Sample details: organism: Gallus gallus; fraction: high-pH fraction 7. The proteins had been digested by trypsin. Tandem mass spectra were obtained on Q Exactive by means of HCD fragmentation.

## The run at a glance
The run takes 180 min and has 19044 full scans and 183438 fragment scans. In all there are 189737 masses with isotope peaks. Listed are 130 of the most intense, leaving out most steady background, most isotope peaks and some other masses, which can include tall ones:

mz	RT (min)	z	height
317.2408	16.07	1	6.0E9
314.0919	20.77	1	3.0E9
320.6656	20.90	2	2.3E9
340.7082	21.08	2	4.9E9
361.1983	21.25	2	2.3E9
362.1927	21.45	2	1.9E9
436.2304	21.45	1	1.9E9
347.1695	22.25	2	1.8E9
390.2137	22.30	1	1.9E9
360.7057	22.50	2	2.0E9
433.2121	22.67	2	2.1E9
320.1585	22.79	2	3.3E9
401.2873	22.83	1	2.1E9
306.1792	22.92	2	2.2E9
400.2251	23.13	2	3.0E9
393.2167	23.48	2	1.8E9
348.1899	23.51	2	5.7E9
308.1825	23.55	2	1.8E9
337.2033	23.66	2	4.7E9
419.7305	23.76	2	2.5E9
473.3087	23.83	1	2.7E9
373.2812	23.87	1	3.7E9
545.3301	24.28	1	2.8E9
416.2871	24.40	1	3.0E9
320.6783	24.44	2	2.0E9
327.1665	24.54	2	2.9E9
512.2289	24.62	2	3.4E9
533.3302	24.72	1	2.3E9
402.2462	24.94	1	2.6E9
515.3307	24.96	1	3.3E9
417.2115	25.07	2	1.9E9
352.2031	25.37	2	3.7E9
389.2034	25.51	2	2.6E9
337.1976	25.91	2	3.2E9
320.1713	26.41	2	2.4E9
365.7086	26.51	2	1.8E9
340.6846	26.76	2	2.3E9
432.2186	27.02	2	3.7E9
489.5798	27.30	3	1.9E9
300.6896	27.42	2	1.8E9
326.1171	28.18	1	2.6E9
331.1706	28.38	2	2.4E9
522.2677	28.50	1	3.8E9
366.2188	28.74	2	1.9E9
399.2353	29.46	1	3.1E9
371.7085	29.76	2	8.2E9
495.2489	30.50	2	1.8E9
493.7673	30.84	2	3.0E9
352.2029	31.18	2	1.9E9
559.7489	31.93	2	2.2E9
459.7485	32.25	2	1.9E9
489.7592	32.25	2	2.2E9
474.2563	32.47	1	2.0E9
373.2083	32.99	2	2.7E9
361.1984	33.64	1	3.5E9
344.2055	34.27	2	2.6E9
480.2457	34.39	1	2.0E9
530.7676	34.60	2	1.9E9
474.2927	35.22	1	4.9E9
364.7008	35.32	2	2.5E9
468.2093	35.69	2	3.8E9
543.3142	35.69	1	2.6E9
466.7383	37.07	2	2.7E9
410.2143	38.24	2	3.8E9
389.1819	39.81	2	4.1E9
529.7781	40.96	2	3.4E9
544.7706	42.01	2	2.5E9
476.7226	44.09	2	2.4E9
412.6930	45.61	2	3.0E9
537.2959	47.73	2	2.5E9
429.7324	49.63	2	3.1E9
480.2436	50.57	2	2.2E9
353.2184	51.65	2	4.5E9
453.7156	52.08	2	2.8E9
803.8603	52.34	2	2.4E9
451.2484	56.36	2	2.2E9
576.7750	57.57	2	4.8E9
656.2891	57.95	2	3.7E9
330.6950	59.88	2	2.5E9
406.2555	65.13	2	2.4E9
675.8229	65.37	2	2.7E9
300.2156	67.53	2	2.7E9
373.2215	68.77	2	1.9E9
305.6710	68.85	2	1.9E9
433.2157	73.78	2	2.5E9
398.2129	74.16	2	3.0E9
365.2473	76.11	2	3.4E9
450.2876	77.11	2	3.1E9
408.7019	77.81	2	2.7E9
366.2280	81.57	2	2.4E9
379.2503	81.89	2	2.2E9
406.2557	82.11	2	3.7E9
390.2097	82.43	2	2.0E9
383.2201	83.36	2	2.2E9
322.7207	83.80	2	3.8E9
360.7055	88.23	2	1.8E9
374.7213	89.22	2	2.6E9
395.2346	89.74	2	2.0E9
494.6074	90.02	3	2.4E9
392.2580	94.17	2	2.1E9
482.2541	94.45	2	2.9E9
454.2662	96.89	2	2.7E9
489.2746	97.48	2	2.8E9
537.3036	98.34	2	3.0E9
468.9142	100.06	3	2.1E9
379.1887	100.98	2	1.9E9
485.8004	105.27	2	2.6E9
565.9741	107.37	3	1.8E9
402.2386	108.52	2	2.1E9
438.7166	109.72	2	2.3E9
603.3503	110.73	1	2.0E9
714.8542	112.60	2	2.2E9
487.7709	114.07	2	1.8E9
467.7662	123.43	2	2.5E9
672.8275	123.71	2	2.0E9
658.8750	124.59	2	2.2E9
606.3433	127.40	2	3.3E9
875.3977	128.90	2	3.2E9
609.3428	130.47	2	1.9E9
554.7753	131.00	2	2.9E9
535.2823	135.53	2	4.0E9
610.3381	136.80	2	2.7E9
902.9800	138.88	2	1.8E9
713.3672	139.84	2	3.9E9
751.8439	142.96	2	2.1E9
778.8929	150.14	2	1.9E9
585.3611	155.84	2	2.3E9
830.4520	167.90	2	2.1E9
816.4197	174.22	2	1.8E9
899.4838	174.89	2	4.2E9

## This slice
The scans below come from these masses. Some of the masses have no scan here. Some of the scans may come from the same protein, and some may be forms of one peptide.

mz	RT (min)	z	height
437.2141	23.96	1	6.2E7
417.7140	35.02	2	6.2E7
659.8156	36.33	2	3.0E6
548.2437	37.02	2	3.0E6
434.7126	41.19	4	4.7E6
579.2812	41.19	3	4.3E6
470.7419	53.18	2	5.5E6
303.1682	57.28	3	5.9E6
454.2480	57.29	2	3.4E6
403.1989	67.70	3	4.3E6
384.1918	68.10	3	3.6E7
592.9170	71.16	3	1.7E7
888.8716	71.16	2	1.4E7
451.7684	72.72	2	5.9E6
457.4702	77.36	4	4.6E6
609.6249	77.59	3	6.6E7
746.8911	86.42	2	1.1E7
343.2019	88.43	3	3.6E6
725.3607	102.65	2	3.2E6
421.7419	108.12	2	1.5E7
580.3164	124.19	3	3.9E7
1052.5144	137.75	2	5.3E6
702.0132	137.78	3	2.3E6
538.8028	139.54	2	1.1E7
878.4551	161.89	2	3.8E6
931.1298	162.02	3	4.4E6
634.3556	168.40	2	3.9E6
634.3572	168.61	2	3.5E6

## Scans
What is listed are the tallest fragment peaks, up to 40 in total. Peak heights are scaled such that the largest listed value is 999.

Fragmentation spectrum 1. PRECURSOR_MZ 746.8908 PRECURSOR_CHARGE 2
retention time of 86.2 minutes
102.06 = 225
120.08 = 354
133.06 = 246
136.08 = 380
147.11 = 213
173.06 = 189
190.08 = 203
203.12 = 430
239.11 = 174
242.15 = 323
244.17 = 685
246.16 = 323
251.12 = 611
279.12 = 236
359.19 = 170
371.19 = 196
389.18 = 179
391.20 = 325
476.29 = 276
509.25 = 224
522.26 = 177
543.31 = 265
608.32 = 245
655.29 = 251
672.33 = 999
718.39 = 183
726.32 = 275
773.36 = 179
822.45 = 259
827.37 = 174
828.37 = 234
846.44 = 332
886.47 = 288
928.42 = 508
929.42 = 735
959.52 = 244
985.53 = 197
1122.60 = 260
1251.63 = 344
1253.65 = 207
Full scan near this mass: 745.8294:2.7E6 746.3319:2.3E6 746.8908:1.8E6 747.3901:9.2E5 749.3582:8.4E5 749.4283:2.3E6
Labelled peaks: 718.39 y7, 846.44 y8 +Q, 959.52 y9 +L, 1122.60 y10 +Y, 1251.63 y11 +E, 242.15 b2 +IQ, 371.19 b3 +E, 102.06 imm. E, 136.08 imm. Y
Assignment: IQEYLQNSGLATR, 0.75; alternatively IQEYLQSSGLAQR, 0.15
Another sequence also explains some of the peaks.

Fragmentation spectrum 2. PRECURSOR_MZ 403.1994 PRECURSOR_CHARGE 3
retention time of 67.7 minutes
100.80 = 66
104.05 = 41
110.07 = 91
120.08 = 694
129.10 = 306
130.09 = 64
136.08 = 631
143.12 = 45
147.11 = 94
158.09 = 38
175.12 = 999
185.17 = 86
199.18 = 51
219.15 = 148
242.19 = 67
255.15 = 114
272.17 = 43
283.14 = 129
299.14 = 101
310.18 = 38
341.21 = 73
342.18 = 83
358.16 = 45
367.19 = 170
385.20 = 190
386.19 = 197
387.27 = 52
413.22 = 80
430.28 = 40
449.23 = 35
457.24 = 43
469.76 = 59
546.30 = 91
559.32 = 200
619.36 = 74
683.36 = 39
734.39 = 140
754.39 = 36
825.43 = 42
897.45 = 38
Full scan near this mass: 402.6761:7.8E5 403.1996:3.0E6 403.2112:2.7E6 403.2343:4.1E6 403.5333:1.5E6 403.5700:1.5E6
Labelled peaks: 147.11 y1 +K, 619.36 y5, 310.18 y5^2, 734.39 y6 +D, 897.45 y7 +Y, 449.23 y7^2, 129.10 y1-H2O, 130.09 y1-NH3, 283.14 a2, 457.24 int. DGK[Carbamidomethyl]V, 104.05 imm. M, 120.08 imm. F, 136.08 imm. Y
Assignment: FYYDGK[Carbamidomethyl]VMK, 0.65; alternatively FYYDGKVM[Carbamidomethyl]K, 0.05
The doubt is over which residue is modified.

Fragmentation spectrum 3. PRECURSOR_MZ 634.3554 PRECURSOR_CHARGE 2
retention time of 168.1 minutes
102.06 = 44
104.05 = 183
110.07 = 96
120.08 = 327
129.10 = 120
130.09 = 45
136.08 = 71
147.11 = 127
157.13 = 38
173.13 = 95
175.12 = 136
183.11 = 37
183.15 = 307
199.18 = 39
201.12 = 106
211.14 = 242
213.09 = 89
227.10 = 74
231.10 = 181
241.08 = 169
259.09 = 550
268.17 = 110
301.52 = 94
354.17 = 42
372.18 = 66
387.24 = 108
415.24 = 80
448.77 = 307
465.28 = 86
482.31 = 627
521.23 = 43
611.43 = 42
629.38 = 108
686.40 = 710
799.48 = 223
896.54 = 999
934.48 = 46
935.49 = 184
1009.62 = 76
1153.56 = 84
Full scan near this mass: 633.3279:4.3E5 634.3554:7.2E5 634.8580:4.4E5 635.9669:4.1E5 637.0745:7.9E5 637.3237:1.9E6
Labelled peaks: 175.12 y1 +R, 482.31 y4 +PPL, 629.38 y5 +F, 686.40 y6 +G, 799.48 y7 +L, 896.54 y8 +P, 448.77 y8^2, 1009.62 y9 +L, 259.09 b2 +EE, 372.18 b3 +L, 465.28 y4-NH3, 241.08 b2-H2O, 354.17 b3-H2O, 102.06 a1, 231.10 a2, 183.15 int. LP-CO, 211.14 int. LP, 268.17 int. PLG, 415.24 int. PLGF, 120.08 imm. F
Assignment: EELPLGFPPLR, 0.99

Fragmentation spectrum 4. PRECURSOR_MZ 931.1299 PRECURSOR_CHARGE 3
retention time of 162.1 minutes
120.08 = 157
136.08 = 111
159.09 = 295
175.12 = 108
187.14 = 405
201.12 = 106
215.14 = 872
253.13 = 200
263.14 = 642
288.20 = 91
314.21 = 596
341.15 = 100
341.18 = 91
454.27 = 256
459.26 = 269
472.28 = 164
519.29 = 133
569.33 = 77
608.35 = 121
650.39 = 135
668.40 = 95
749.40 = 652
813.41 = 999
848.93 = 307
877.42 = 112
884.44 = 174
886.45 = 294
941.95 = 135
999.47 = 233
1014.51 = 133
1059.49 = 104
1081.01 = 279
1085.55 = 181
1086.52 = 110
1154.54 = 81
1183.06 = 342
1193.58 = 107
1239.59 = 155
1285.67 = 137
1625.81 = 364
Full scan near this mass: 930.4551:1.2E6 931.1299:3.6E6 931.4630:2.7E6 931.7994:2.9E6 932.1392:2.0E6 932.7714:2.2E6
Labelled peaks: 175.12 y1 +R, 749.40 y7, 886.45 y8 +H, 1014.51 y9 +Q, 1085.55 y10 +A, 1285.67 y12 +SL, 1625.81 y15 +PQD, 813.41 y15^2, 848.93 y16^2 +A, 884.44 y17^2 +A, 941.95 y18^2 +D, 999.47 y19^2 +D, 1081.01 y20^2 +Y, 1154.54 y21^2 +F, 1183.06 y22^2 +G, 1239.59 y23^2 +L, 215.14 b2 +TL, 314.21 b3 +V, 187.14 a2, 201.12 int. SL, 341.15 int. PQD, 120.08 imm. F, 136.08 imm. Y
Assignment: TLVLGFYDDAAPQDSLAQHPAFTSAR, 0.99

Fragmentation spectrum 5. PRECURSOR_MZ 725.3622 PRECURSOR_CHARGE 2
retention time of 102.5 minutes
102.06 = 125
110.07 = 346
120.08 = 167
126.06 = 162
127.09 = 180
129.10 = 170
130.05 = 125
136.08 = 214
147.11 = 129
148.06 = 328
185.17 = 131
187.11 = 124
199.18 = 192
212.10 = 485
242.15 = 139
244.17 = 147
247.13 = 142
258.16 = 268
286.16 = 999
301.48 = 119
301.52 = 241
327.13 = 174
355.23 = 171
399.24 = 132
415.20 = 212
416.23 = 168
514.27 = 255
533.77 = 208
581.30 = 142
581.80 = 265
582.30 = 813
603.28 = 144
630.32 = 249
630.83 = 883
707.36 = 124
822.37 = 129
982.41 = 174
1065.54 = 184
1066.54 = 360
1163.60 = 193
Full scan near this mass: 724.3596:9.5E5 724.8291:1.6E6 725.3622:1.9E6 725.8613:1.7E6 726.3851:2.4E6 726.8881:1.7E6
Labelled peaks: 707.36 y7, 822.37 y8 +D, 982.41 y9 +C[Carbamidomethyl], 355.23 b3 +IIQ, 603.28 y11-H2O^2, 199.18 a2
Assignment: IIQLC[Carbamidomethyl]DGIM[Oxidation]ASGR, 0.90

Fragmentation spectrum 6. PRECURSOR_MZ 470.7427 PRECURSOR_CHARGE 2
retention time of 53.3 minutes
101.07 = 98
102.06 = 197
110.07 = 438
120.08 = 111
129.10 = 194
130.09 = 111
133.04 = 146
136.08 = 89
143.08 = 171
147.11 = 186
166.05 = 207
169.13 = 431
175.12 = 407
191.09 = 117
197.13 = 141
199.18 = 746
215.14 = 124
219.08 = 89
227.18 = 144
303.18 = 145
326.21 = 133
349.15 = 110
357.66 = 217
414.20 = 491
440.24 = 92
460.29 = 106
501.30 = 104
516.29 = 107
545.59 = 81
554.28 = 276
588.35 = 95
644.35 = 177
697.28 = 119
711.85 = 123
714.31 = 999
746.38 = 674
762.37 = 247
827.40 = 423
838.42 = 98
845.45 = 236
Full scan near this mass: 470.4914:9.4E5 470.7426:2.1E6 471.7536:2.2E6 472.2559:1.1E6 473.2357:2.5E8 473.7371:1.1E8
Labelled peaks: 175.12 y1 +R, 303.18 y2 +Q, 440.24 y3 +H, 554.28 y4 +N, 714.31 y5 +C[Carbamidomethyl], 357.66 y5^2, 827.40 y6 +L, 414.20 y6^2, 227.18 b2 +IL, 697.28 y5-NH3, 349.15 y5-NH3^2, 199.18 a2, 101.07 imm. Q, 110.07 imm. H, 133.04 imm. C(cam)
Assignment: ILC[Carbamidomethyl]NHQR, 0.65; alternatively LLC[Carbamidomethyl]NHQR, 0.25; alternatively IIC[Carbamidomethyl]NHQR, 0.05
The I/L forms fit the peaks equally well.

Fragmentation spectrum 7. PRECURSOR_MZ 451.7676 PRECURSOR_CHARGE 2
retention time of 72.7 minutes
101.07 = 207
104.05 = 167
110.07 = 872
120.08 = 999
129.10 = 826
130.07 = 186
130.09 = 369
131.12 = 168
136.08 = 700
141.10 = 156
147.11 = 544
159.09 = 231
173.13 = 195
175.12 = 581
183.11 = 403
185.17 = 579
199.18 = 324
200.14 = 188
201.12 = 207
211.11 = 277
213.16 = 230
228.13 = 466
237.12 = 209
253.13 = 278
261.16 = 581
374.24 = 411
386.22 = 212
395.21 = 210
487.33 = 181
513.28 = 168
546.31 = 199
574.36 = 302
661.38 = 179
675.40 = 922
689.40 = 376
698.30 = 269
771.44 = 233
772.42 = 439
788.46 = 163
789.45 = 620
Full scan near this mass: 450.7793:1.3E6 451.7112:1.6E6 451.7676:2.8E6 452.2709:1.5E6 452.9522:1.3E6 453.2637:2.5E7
Labelled peaks: 147.11 y1 +K, 261.16 y2 +N, 374.24 y3 +L, 487.33 y4 +I, 574.36 y5 +S, 675.40 y6 +T, 789.45 y7 +N, 228.13 b2 +LN, 129.10 y1-H2O, 130.09 y1-NH3, 771.44 y7-H2O, 772.42 y7-NH3, 386.22 y7-H2O^2, 211.11 b2-NH3, 200.14 a2
Assignment: LNTSILNK, 0.99

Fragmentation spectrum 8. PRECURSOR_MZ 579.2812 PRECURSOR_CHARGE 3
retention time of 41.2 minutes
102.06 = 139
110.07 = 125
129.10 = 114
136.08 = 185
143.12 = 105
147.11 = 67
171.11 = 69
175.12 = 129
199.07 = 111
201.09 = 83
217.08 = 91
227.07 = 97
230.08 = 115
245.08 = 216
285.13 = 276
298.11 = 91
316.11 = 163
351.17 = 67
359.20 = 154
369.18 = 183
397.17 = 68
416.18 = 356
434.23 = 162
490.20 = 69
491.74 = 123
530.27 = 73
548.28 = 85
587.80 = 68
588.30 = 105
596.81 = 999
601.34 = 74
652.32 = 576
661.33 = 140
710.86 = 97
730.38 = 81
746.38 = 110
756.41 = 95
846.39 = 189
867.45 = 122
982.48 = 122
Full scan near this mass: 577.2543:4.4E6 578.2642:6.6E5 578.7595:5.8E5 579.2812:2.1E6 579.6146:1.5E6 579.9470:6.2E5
Labelled peaks: 175.12 y1 +R, 359.20 y3 +PS, 601.34 y5 +NK, 730.38 y6 +E, 867.45 y7 +H, 434.23 y7^2, 982.48 y8 +D, 491.74 y8^2, 548.28 y9^2 +I, 596.81 y10^2 +P, 661.33 y11^2 +E, 710.86 y12^2 +V, 746.38 y13^2 +A, 245.08 b2 +ED, 316.11 b3 +A, 587.80 y10-H2O^2, 588.30 y10-NH3^2, 652.32 y11-H2O^2, 227.07 b2-H2O, 298.11 b3-H2O, 397.17 b4-H2O, 102.06 a1, 217.08 a2, 143.12 int. AV-CO, 171.11 int. AV, 110.07 imm. H
Assignment: EDAVEPIDHENKPSR, 0.99

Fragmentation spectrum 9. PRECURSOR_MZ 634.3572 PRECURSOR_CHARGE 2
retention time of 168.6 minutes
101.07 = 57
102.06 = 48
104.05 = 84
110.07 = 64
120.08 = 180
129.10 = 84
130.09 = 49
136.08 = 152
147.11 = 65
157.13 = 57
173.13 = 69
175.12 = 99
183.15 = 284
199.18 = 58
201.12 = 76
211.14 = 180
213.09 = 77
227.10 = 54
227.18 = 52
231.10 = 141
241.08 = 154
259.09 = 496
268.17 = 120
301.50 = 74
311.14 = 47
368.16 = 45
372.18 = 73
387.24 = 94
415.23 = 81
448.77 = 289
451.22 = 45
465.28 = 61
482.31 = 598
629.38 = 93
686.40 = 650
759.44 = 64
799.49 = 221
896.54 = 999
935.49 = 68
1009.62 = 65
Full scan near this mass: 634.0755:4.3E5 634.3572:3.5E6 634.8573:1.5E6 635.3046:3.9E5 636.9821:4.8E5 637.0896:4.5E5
The same precursor as scan 3. Recurring here: that scan's y1, y4, y5, y6, y7, y8, y8^2 and y9.
Labelled peaks: 175.12 y1 +R, 482.31 y4 +PPL, 629.38 y5 +F, 686.40 y6 +G, 799.49 y7 +L, 896.54 y8 +P, 448.77 y8^2, 1009.62 y9 +L, 259.09 b2 +EE, 372.18 b3 +L, 465.28 y4-NH3, 241.08 b2-H2O, 451.22 b4-H2O, 102.06 a1, 231.10 a2, 183.15 int. LP-CO, 211.14 int. LP, 268.17 int. PLG, 415.23 int. PLGF, 120.08 imm. F
Assignment: EELPLGFPPLR, 0.99

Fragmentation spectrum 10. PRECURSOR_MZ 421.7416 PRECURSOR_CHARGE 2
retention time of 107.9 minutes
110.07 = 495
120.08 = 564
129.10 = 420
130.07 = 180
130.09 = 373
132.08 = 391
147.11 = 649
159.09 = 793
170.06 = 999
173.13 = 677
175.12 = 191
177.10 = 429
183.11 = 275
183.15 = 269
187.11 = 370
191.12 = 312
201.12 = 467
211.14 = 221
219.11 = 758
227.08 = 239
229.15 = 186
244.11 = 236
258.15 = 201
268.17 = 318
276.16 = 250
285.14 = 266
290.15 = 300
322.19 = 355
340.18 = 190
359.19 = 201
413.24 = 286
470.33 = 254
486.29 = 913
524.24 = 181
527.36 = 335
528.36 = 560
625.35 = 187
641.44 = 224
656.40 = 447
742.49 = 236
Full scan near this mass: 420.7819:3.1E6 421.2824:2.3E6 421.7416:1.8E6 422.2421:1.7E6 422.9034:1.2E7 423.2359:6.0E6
Labelled peaks: 147.11 y1 +K, 276.16 y2 +E, 486.29 y4 +PI, 656.40 y6 +GI, 244.11 b2 +WG, 129.10 y1-H2O, 130.09 y1-NH3, 258.15 y2-H2O, 268.17 int. GIP, 340.18 int. PIE, 159.09 imm. W
Assignment: WGIPIEK, 0.99

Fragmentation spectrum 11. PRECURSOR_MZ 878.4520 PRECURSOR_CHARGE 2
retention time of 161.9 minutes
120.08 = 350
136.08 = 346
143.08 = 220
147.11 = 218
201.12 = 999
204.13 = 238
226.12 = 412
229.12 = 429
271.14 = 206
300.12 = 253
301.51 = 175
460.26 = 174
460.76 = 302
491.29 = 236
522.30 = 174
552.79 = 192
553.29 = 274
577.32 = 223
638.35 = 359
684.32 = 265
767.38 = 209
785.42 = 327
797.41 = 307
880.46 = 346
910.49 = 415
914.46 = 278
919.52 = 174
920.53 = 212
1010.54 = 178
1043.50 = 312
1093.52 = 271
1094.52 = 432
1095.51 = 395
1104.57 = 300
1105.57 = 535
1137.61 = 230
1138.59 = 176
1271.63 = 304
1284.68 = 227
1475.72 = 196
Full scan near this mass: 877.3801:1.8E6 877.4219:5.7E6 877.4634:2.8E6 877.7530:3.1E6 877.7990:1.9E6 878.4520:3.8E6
Labelled peaks: 147.11 y1 +K, 684.32 y6, 797.41 y7 +L, 910.49 y8 +L, 1137.61 y10 +NI, 1284.68 y11 +F, 143.08 b2 +AA, 120.08 imm. F, 136.08 imm. Y
Assignment: AAEAEFNILLATDSYK, 0.85

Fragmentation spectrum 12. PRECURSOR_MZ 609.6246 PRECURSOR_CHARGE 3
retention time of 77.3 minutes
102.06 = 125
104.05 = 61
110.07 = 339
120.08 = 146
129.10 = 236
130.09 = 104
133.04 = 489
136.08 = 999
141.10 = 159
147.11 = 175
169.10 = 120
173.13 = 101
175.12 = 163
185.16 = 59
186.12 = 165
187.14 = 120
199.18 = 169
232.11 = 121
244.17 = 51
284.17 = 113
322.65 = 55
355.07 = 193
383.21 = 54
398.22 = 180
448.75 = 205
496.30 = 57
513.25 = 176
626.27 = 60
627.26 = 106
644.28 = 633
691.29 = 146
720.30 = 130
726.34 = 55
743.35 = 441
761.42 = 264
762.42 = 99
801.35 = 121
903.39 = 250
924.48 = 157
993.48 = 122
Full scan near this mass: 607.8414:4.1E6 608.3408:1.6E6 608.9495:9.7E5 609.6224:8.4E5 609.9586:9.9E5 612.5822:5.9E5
Labelled peaks: 147.11 y1 +K, 284.17 y2 +H, 398.22 y3 +N, 513.25 y4 +D, 644.28 y5 +M, 322.65 y5^2, 743.35 y6 +V, 903.39 y7 +C[Carbamidomethyl], 761.42 b6, 924.48 b7 +Y, 129.10 y1-H2O, 130.09 y1-NH3, 626.27 y5-H2O, 627.26 y5-NH3, 726.34 y6-NH3, 199.18 a2, 102.06 imm. E, 104.05 imm. M, 110.07 imm. H, 133.04 imm. C(cam), 136.08 imm. Y
Assignment: LLK[Carbamidomethyl]EYGYC[Carbamidomethyl]VMDNHK, 0.35; alternatively [Carbamidomethyl]-LLKEYGYC[Carbamidomethyl]VMDNHK, 0.30
The doubt is over which residue is modified.

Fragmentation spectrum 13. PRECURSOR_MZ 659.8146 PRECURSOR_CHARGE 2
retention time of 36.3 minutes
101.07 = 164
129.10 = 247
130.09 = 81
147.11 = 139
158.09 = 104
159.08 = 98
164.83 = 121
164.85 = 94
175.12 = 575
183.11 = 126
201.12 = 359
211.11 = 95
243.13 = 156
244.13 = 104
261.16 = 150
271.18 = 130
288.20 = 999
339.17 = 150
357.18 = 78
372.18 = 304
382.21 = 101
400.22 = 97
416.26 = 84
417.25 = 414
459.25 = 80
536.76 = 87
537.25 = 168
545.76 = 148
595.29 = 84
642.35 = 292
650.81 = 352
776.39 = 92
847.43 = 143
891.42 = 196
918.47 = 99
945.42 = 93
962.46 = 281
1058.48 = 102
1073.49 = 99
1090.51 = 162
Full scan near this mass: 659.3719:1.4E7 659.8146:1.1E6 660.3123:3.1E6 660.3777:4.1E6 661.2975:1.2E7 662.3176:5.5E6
Labelled peaks: 147.11 y1 +K, 261.16 y2 +N, 891.42 y7, 962.46 y8 +A, 1090.51 y9 +Q, 545.76 y9^2, 595.29 y10^2 +V, 357.18 b3 +EVQ, 1058.48 b9, 129.10 y1-H2O, 130.09 y1-NH3, 244.13 y2-NH3, 1073.49 y9-NH3, 536.76 y9-H2O^2, 537.25 y9-NH3^2, 211.11 b2-H2O, 339.17 b3-H2O, 201.12 a2, 650.81 prec-H2O^2, 400.22 int. VQAT, 101.07 imm. Q
Assignment: EVQATDREENK, 0.99

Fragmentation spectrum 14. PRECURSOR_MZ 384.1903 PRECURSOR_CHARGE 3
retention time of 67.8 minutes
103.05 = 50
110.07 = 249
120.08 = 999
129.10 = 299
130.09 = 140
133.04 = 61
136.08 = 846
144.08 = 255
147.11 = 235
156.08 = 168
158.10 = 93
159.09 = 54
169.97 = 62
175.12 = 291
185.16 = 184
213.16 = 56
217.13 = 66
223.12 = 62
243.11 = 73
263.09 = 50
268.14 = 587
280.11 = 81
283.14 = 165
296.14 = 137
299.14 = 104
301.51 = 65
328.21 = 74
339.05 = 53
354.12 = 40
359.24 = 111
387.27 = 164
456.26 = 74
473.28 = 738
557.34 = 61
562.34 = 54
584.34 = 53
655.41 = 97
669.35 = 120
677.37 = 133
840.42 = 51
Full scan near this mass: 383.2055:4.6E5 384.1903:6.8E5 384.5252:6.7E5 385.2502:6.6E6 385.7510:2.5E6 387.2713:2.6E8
Labelled peaks: 147.11 y1 +K, 562.34 y5, 677.37 y6 +D, 840.42 y7 +Y, 129.10 y1-H2O, 130.09 y1-NH3, 283.14 a2, 120.08 imm. F, 136.08 imm. Y
Assignment: FYYDGKVMK, 0.80

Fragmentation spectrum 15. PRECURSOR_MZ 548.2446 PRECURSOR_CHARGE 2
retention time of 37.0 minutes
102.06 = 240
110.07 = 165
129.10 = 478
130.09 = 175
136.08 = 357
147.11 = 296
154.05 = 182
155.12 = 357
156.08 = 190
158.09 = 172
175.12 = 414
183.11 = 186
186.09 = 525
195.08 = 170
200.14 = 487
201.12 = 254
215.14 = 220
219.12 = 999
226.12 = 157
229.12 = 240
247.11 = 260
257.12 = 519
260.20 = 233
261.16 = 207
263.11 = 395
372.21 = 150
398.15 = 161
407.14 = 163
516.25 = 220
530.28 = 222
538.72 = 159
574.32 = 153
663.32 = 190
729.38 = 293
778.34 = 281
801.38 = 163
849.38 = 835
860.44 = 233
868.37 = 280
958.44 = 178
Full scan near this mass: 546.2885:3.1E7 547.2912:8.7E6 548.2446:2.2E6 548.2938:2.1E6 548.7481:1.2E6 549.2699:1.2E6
Labelled peaks: 147.11 y1 +K, 261.16 y2 +N, 663.32 y5 +EC[Carbamidomethyl]L, 778.34 y6 +D, 849.38 y7 +A, 247.11 b2 +M[Oxidation]V, 129.10 y1-H2O, 130.09 y1-NH3, 183.11 b2-CH4SO, 219.12 a2, 102.06 imm. E
Assignment: M[Oxidation]VADEC[Carbamidomethyl]LNK, 0.99

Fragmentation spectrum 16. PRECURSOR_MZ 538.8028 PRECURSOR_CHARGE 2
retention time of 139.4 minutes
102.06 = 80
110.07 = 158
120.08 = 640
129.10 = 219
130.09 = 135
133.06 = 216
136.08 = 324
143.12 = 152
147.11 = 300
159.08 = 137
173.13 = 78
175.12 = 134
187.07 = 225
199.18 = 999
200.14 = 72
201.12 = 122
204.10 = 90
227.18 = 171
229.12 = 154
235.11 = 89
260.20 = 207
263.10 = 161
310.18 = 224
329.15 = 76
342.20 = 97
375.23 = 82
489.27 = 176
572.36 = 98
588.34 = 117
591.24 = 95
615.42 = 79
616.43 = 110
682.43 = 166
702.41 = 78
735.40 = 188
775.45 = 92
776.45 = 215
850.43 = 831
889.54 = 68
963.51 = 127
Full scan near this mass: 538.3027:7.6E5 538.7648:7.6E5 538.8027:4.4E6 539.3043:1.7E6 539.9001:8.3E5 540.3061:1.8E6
Labelled peaks: 147.11 y1 +K, 260.20 y2 +L, 375.23 y3 +D, 735.40 y6 +FVN, 850.43 y7 +D, 963.51 y8 +I, 227.18 b2 +LI, 342.20 b3 +D, 588.34 b5 +FV, 129.10 y1-H2O, 130.09 y1-NH3, 199.18 a2, 201.12 int. ID-CO, 229.12 int. ID, 235.11 int. DF-CO, 263.10 int. DF, 329.15 int. VND, 120.08 imm. F
Assignment: LIDFVNDLK, 0.95

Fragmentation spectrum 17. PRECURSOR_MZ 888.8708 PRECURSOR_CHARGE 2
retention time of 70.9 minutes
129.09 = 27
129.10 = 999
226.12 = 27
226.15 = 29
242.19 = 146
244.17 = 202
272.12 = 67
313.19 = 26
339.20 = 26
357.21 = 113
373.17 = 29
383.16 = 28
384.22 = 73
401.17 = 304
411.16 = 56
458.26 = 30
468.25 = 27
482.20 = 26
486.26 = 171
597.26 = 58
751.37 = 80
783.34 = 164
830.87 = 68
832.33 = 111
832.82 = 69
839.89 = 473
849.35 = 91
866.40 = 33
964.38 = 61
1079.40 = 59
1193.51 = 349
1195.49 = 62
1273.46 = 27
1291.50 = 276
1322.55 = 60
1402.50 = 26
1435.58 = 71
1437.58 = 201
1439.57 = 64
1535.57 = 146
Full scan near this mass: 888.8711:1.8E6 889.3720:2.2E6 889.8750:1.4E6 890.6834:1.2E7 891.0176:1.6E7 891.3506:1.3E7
Labelled peaks: 244.17 y2 +PK, 411.16 y3 +S[Phospho], 482.20 y4 +A, 849.35 y7 +GFY, 964.38 y8 +D, 1079.40 y9 +D, 1291.50 y11 +PD, 1535.57 y13 +DE, 832.33 y14^2 +K, 242.19 b2 +IK, 357.21 b3 +D, 486.26 b4 +E, 129.10 y1-H2O, 226.15 y2-H2O, 313.19 y3-H3PO4, 384.22 y4-H3PO4, 751.37 y7-H3PO4, 866.40 y8-H3PO4, 1193.51 y11-H3PO4, 1273.46 y11-H2O, 597.26 y11-H3PO4^2, 1322.55 y12-H3PO4, 1402.50 y12-H2O, 1437.58 y13-H3PO4, 783.34 y14-H3PO4^2, 339.20 b3-H2O, 468.25 b4-H2O, 1435.58 b13-H3PO4, 458.26 a4, 839.89 prec-H3PO4^2, 373.17 int. KDE
Assignment: IKDEPDDDGFYAS[Phospho]PK, 0.99

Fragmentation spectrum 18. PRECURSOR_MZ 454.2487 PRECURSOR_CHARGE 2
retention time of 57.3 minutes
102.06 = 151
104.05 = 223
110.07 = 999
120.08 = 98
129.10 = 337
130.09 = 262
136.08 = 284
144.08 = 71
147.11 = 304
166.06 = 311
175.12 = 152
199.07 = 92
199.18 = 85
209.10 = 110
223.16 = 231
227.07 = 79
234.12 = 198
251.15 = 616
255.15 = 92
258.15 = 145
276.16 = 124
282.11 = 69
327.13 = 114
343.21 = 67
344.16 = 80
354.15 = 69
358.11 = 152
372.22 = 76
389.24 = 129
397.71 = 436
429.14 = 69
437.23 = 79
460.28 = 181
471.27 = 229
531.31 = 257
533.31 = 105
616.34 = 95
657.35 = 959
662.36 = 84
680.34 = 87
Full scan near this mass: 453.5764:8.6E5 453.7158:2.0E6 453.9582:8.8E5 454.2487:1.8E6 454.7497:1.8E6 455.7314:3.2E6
Labelled peaks: 175.12 y1 +R, 343.21 y3 +AP, 471.27 y4 +Q, 657.35 y5 +W, 397.71 y6^2 +H, 251.15 b2 +LH, 437.23 b3 +W, 255.15 y2-NH3, 223.16 a2, 110.07 imm. H
Assignment: LHWQAPR, 0.98

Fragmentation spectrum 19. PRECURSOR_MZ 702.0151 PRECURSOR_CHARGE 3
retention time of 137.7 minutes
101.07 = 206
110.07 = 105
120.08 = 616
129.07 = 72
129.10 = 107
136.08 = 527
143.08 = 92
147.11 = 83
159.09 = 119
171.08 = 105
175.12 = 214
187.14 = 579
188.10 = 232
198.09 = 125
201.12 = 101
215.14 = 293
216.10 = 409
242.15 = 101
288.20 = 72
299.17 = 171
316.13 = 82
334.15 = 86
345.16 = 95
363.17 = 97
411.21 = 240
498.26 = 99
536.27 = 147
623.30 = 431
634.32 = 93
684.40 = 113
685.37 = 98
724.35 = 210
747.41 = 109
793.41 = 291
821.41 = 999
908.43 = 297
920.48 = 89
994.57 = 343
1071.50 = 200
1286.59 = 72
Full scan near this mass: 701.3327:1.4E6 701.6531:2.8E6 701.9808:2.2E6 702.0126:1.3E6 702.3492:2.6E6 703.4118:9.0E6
Labelled peaks: 147.11 y1 +K, 536.27 y5, 623.30 y6 +S, 793.41 y8 +GL, 908.43 y9 +D, 1071.50 y10 +Y, 1286.59 y12 +SQ, 215.14 b2 +TL, 634.32 b6, 747.41 b7 +L, 129.10 y1-H2O, 187.14 a2, 201.12 int. LS, 299.17 int. NLA, 101.07 imm. Q, 120.08 imm. F, 136.08 imm. Y
Assignment: TLFGTNLASQYDGLSSNTSK, 0.90
Probable second peptide in the scan: NTFWEVDGSM[Oxidation]VPPEWHR/3 at m/z 701.65, with 175.12 y1, 216.10 b2, 498.26 y3, 724.35 y5, 821.41 y6, 920.48 y7

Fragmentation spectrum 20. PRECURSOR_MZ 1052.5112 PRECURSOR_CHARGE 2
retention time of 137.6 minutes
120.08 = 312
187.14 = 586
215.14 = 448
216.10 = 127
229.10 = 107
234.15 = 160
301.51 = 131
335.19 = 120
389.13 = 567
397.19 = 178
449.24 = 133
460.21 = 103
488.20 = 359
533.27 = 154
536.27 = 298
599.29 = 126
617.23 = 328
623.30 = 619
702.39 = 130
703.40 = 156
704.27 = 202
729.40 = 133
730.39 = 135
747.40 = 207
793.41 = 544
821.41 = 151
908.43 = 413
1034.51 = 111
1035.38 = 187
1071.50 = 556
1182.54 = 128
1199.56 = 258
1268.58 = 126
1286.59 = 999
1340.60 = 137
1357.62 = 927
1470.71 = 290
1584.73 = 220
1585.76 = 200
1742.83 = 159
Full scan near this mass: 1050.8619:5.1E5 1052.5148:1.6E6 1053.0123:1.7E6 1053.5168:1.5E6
Same neutral mass as scan 19, in a different charge state and at about the same time. The peaks in common include that scan's b2, b7, y5, y6, y8, y9, y10 and y12.
Labelled peaks: 234.15 y2 +SK, 335.19 y3 +T, 449.24 y4 +N, 536.27 y5 +S, 623.30 y6 +S, 793.41 y8 +GL, 908.43 y9 +D, 1071.50 y10 +Y, 1199.56 y11 +Q, 1286.59 y12 +S, 1357.62 y13 +A, 1470.71 y14 +L, 1742.83 y17 +GTN, 215.14 b2 +TL, 747.40 b7, 1182.54 y11-NH3, 1268.58 y12-H2O, 1340.60 y13-NH3, 729.40 b7-H2O, 187.14 a2, 216.10 int. TN, 120.08 imm. F
Assignment: TLFGTNLASQYDGLSSNTSK, 0.99

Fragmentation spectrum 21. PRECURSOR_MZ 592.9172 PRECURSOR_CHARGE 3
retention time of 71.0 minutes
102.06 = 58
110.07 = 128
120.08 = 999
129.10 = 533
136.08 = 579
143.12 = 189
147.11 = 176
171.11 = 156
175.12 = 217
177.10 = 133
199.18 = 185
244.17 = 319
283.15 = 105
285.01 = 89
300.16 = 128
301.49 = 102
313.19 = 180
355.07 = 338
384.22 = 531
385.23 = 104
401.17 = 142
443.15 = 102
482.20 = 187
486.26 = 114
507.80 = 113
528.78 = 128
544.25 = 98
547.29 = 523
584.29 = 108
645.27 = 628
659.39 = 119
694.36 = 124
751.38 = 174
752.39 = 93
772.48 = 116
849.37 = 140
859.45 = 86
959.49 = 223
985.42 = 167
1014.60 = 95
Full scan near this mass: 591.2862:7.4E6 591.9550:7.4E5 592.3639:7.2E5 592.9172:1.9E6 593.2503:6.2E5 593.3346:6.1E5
The same neutral mass as scan 17, in a different charge state and at about the same time. Recurring here: that scan's b4, y2, y4 and y7.
Labelled peaks: 147.11 y1 +K, 244.17 y2 +P, 482.20 y4 +AS[Phospho], 645.27 y5 +Y, 849.37 y7 +GF, 486.26 b4, 985.42 b9, 129.10 y1-H2O, 313.19 y3-H3PO4, 384.22 y4-H3PO4, 547.29 y5-H3PO4, 694.36 y6-H3PO4, 751.38 y7-H3PO4, 443.15 int. PDDD, 102.06 imm. E, 120.08 imm. F, 136.08 imm. Y
Assignment: IKDEPDDDGFYAS[Phospho]PK, 0.98

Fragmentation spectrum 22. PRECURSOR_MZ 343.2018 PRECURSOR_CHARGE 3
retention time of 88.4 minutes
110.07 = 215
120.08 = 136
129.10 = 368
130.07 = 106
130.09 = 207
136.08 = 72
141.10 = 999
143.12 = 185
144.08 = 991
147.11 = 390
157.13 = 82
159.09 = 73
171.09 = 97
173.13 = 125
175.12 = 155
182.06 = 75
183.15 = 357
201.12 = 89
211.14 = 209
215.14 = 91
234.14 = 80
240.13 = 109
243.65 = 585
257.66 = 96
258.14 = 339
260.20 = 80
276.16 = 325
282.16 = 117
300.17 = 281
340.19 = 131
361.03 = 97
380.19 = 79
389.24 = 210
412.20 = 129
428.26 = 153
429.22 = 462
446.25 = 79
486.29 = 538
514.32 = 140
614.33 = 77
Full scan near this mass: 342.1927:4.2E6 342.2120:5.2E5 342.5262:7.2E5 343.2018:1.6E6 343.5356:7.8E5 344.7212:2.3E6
Labelled peaks: 147.11 y1 +K, 276.16 y2 +E, 389.24 y3 +I, 486.29 y4 +P, 243.65 y4^2, 429.22 b3 +K[Carbamidomethyl]WG, 129.10 y1-H2O, 130.09 y1-NH3, 258.14 y2-H2O, 412.20 b3-NH3, 340.19 int. PIE, 159.09 imm. W
Assignment: K[Carbamidomethyl]WGIPIEK, 0.40; alternatively [Carbamidomethyl]-KWGIPIEK, 0.35
The doubt is over which residue is modified.

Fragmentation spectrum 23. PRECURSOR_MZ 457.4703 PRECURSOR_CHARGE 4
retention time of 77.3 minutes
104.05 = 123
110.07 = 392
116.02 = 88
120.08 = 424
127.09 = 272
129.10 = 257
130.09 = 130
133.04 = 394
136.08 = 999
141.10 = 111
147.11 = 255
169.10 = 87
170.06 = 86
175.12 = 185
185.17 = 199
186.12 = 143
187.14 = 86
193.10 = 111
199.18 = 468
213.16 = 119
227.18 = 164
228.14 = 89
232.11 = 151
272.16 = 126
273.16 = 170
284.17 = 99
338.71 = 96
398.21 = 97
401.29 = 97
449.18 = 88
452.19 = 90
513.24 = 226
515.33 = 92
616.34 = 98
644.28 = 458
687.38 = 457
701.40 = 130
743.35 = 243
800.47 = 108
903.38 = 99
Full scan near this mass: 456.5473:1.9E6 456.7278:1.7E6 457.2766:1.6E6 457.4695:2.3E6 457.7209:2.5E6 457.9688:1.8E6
Labelled peaks: 147.11 y1 +K, 284.17 y2 +H, 398.21 y3 +N, 513.24 y4 +D, 644.28 y5 +M, 743.35 y6 +V, 903.38 y7 +C[Carbamidomethyl], 452.19 y7^2, 227.18 b2 +LL, 129.10 y1-H2O, 130.09 y1-NH3, 199.18 a2, 104.05 imm. M, 110.07 imm. H, 133.04 imm. C(cam), 136.08 imm. Y
Assignment: LLK[Carbamidomethyl]EYGYC[Carbamidomethyl]VMDNHK, 0.60; alternatively LLKE[Carbamidomethyl]YGYC[Carbamidomethyl]VMDNHK, 0.05
The doubt is over which residue is modified.

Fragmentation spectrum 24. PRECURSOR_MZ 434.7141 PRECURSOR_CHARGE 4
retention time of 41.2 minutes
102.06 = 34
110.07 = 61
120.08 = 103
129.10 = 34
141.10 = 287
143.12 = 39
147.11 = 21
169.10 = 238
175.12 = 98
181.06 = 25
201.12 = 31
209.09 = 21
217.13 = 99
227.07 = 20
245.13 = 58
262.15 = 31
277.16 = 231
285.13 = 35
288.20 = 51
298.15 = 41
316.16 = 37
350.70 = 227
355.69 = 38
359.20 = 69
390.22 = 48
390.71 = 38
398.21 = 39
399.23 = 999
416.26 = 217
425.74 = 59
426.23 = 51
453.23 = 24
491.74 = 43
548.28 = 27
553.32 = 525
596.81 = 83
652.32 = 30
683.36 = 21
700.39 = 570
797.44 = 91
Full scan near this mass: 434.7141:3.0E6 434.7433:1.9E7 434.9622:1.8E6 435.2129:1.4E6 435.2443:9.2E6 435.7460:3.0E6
The same neutral mass as scan 8, at another charge and at about the same time. Recurring here: scan 8's y1, y3, y8^2, y9^2 and y10^2.
Labelled peaks: 175.12 y1 +R, 262.15 y2 +S, 359.20 y3 +P, 491.74 y8^2, 548.28 y9^2 +I, 596.81 y10^2 +P, 398.21 y10^3, 652.32 y11-H2O^2, 227.07 b2-H2O, 102.06 a1, 110.07 imm. H
Assignment: EDAVEPIDHENKPSR, 0.90
Probable second peptide in the scan: APFHQLR/2 at m/z 434.74, with 169.10 b2, 288.20 y2, 316.16 b3, 416.26 y3, 453.23 b4, 553.32 y4, 700.39 y5, 797.44 y6

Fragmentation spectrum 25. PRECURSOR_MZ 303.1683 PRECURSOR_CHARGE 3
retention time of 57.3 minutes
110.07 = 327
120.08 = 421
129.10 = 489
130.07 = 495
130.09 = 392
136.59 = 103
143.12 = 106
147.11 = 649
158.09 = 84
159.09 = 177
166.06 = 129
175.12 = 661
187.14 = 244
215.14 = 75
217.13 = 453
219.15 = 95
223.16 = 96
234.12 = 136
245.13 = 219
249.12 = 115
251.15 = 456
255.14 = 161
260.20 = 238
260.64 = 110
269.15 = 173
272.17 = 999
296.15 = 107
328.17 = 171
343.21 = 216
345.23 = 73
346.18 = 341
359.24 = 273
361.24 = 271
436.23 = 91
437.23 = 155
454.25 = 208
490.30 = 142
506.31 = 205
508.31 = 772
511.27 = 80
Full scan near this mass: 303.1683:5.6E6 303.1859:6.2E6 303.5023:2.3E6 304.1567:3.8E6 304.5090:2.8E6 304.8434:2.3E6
Same neutral mass as scan 18, at another charge and at about the same time. Recurring here: scan 18's b2, b3, y1 and y3.
Labelled peaks: 175.12 y1 +R, 272.17 y2 +P, 136.59 y2^2, 343.21 y3 +A, 251.15 b2 +LH, 437.23 b3 +W, 158.09 y1-NH3, 255.14 y2-NH3, 454.25 y4-NH3, 223.16 a2, 110.07 imm. H, 159.09 imm. W
Assignment: LHWQAPR, 0.98

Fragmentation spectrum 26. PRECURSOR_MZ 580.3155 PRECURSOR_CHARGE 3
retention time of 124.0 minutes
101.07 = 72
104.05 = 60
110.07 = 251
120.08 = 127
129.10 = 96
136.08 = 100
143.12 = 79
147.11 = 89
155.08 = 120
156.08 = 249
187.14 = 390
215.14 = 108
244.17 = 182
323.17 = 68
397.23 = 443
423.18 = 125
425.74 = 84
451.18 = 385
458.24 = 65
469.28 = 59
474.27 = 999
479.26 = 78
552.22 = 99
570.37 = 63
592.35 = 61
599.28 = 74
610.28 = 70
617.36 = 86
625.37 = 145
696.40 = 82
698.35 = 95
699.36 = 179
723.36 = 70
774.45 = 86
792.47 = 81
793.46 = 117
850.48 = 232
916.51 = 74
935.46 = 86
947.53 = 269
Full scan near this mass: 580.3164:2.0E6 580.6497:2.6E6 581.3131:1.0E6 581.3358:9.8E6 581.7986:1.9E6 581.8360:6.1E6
Labelled peaks: 147.11 y1 +K, 244.17 y2 +P, 570.37 y6, 599.28 b5, 698.35 b6 +V, 129.10 y1-H2O, 101.07 imm. Q
Assignment: RPEESVQETLAAAIPK, 0.90
Probable second peptide in the scan: MQHNVLVAEVTQQLK/3 at m/z 579.98, with 610.28 b5, 617.36 y5, 723.36 b6, 916.51 y8

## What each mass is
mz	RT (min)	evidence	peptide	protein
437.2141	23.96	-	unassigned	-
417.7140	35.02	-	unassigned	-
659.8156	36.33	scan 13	EVQATDREENK	DNA topoisomerase I (P79994)
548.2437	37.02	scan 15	M[Oxidation]VADEC[Carbamidomethyl]LNK	HTT
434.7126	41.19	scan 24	EDAVEPIDHENKPSR	HTT
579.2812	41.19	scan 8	EDAVEPIDHENKPSR	HTT
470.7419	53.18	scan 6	ILC[Carbamidomethyl]NHQR (I or L uncertain)	DNA topoisomerase I (P79994) (or a close relative)
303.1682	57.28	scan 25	LHWQAPR	SLC12A9
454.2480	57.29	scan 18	LHWQAPR	SLC12A9
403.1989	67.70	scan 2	FYYDGK[Carbamidomethyl]VMK (uncertain)	DNA topoisomerase I (P79994), if the peptide is right
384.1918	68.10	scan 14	FYYDGKVMK (uncertain)	DNA topoisomerase I (P79994), if the peptide is right
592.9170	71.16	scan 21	IKDEPDDDGFYAS[Phospho]PK	DNA topoisomerase I (P79994)
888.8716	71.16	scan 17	IKDEPDDDGFYAS[Phospho]PK	DNA topoisomerase I (P79994)
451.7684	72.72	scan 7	LNTSILNK	DNA topoisomerase I (P79994)
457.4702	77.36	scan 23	LLK[Carbamidomethyl]EYGYC[Carbamidomethyl]VMDNHK (uncertain)	DNA topoisomerase I (P79994), if the peptide is right
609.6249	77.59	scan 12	LLK[Carbamidomethyl]EYGYC[Carbamidomethyl]VMDNHK (only a guess)	DNA topoisomerase I (P79994), if the peptide is right
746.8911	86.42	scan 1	IQEYLQNSGLATR (uncertain)	HTT, if the peptide is right
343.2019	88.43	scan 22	K[Carbamidomethyl]WGIPIEK (only a guess)	DNA topoisomerase I (P79994), if the peptide is right
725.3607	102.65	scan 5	IIQLC[Carbamidomethyl]DGIM[Oxidation]ASGR	HTT
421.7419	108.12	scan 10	WGIPIEK	DNA topoisomerase I (P79994)
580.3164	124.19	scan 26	RPEESVQETLAAAIPK	HTT
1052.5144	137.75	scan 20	TLFGTNLASQYDGLSSNTSK	HTT
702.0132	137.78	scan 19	TLFGTNLASQYDGLSSNTSK	HTT
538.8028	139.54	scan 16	LIDFVNDLK	SLC12A9
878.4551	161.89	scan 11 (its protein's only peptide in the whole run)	AAEAEFNILLATDSYK	NAMPT (rests on one peptide)
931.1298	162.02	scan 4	TLVLGFYDDAAPQDSLAQHPAFTSAR	SLC12A9
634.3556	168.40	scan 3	EELPLGFPPLR	SLC12A9
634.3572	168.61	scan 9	EELPLGFPPLR	SLC12A9

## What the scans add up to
- Scans 3, 4, 9, 16, 18 and 25: 4 peptides of Solute carrier family 12 member 9 (SLC12A9, A0A8V0Z3F6). These scans cover residues 570-578, 649-685 and 821-827 of its 919 residues.
- Scans 5, 8, 15, 19, 20, 24 and 26: 5 peptides of Huntingtin (HTT, A0A8V0YVY1). These scans cover residues 91-99, 165-180, 652-666, 1320-1339 and 1522-1534 of its 3089 residues. Scan 1 may belong here too.
- Scans 6, 7, 10, 13, 17 and 21: 5 peptides of DNA topoisomerase I (P79994). These scans cover residues 120-134, 569-576, 629-635, 703-713 and 737-743 of its 766 residues. 1 of the peptides could also come from a close relative. Scans 2, 12, 14, 22 and 23 may belong here too.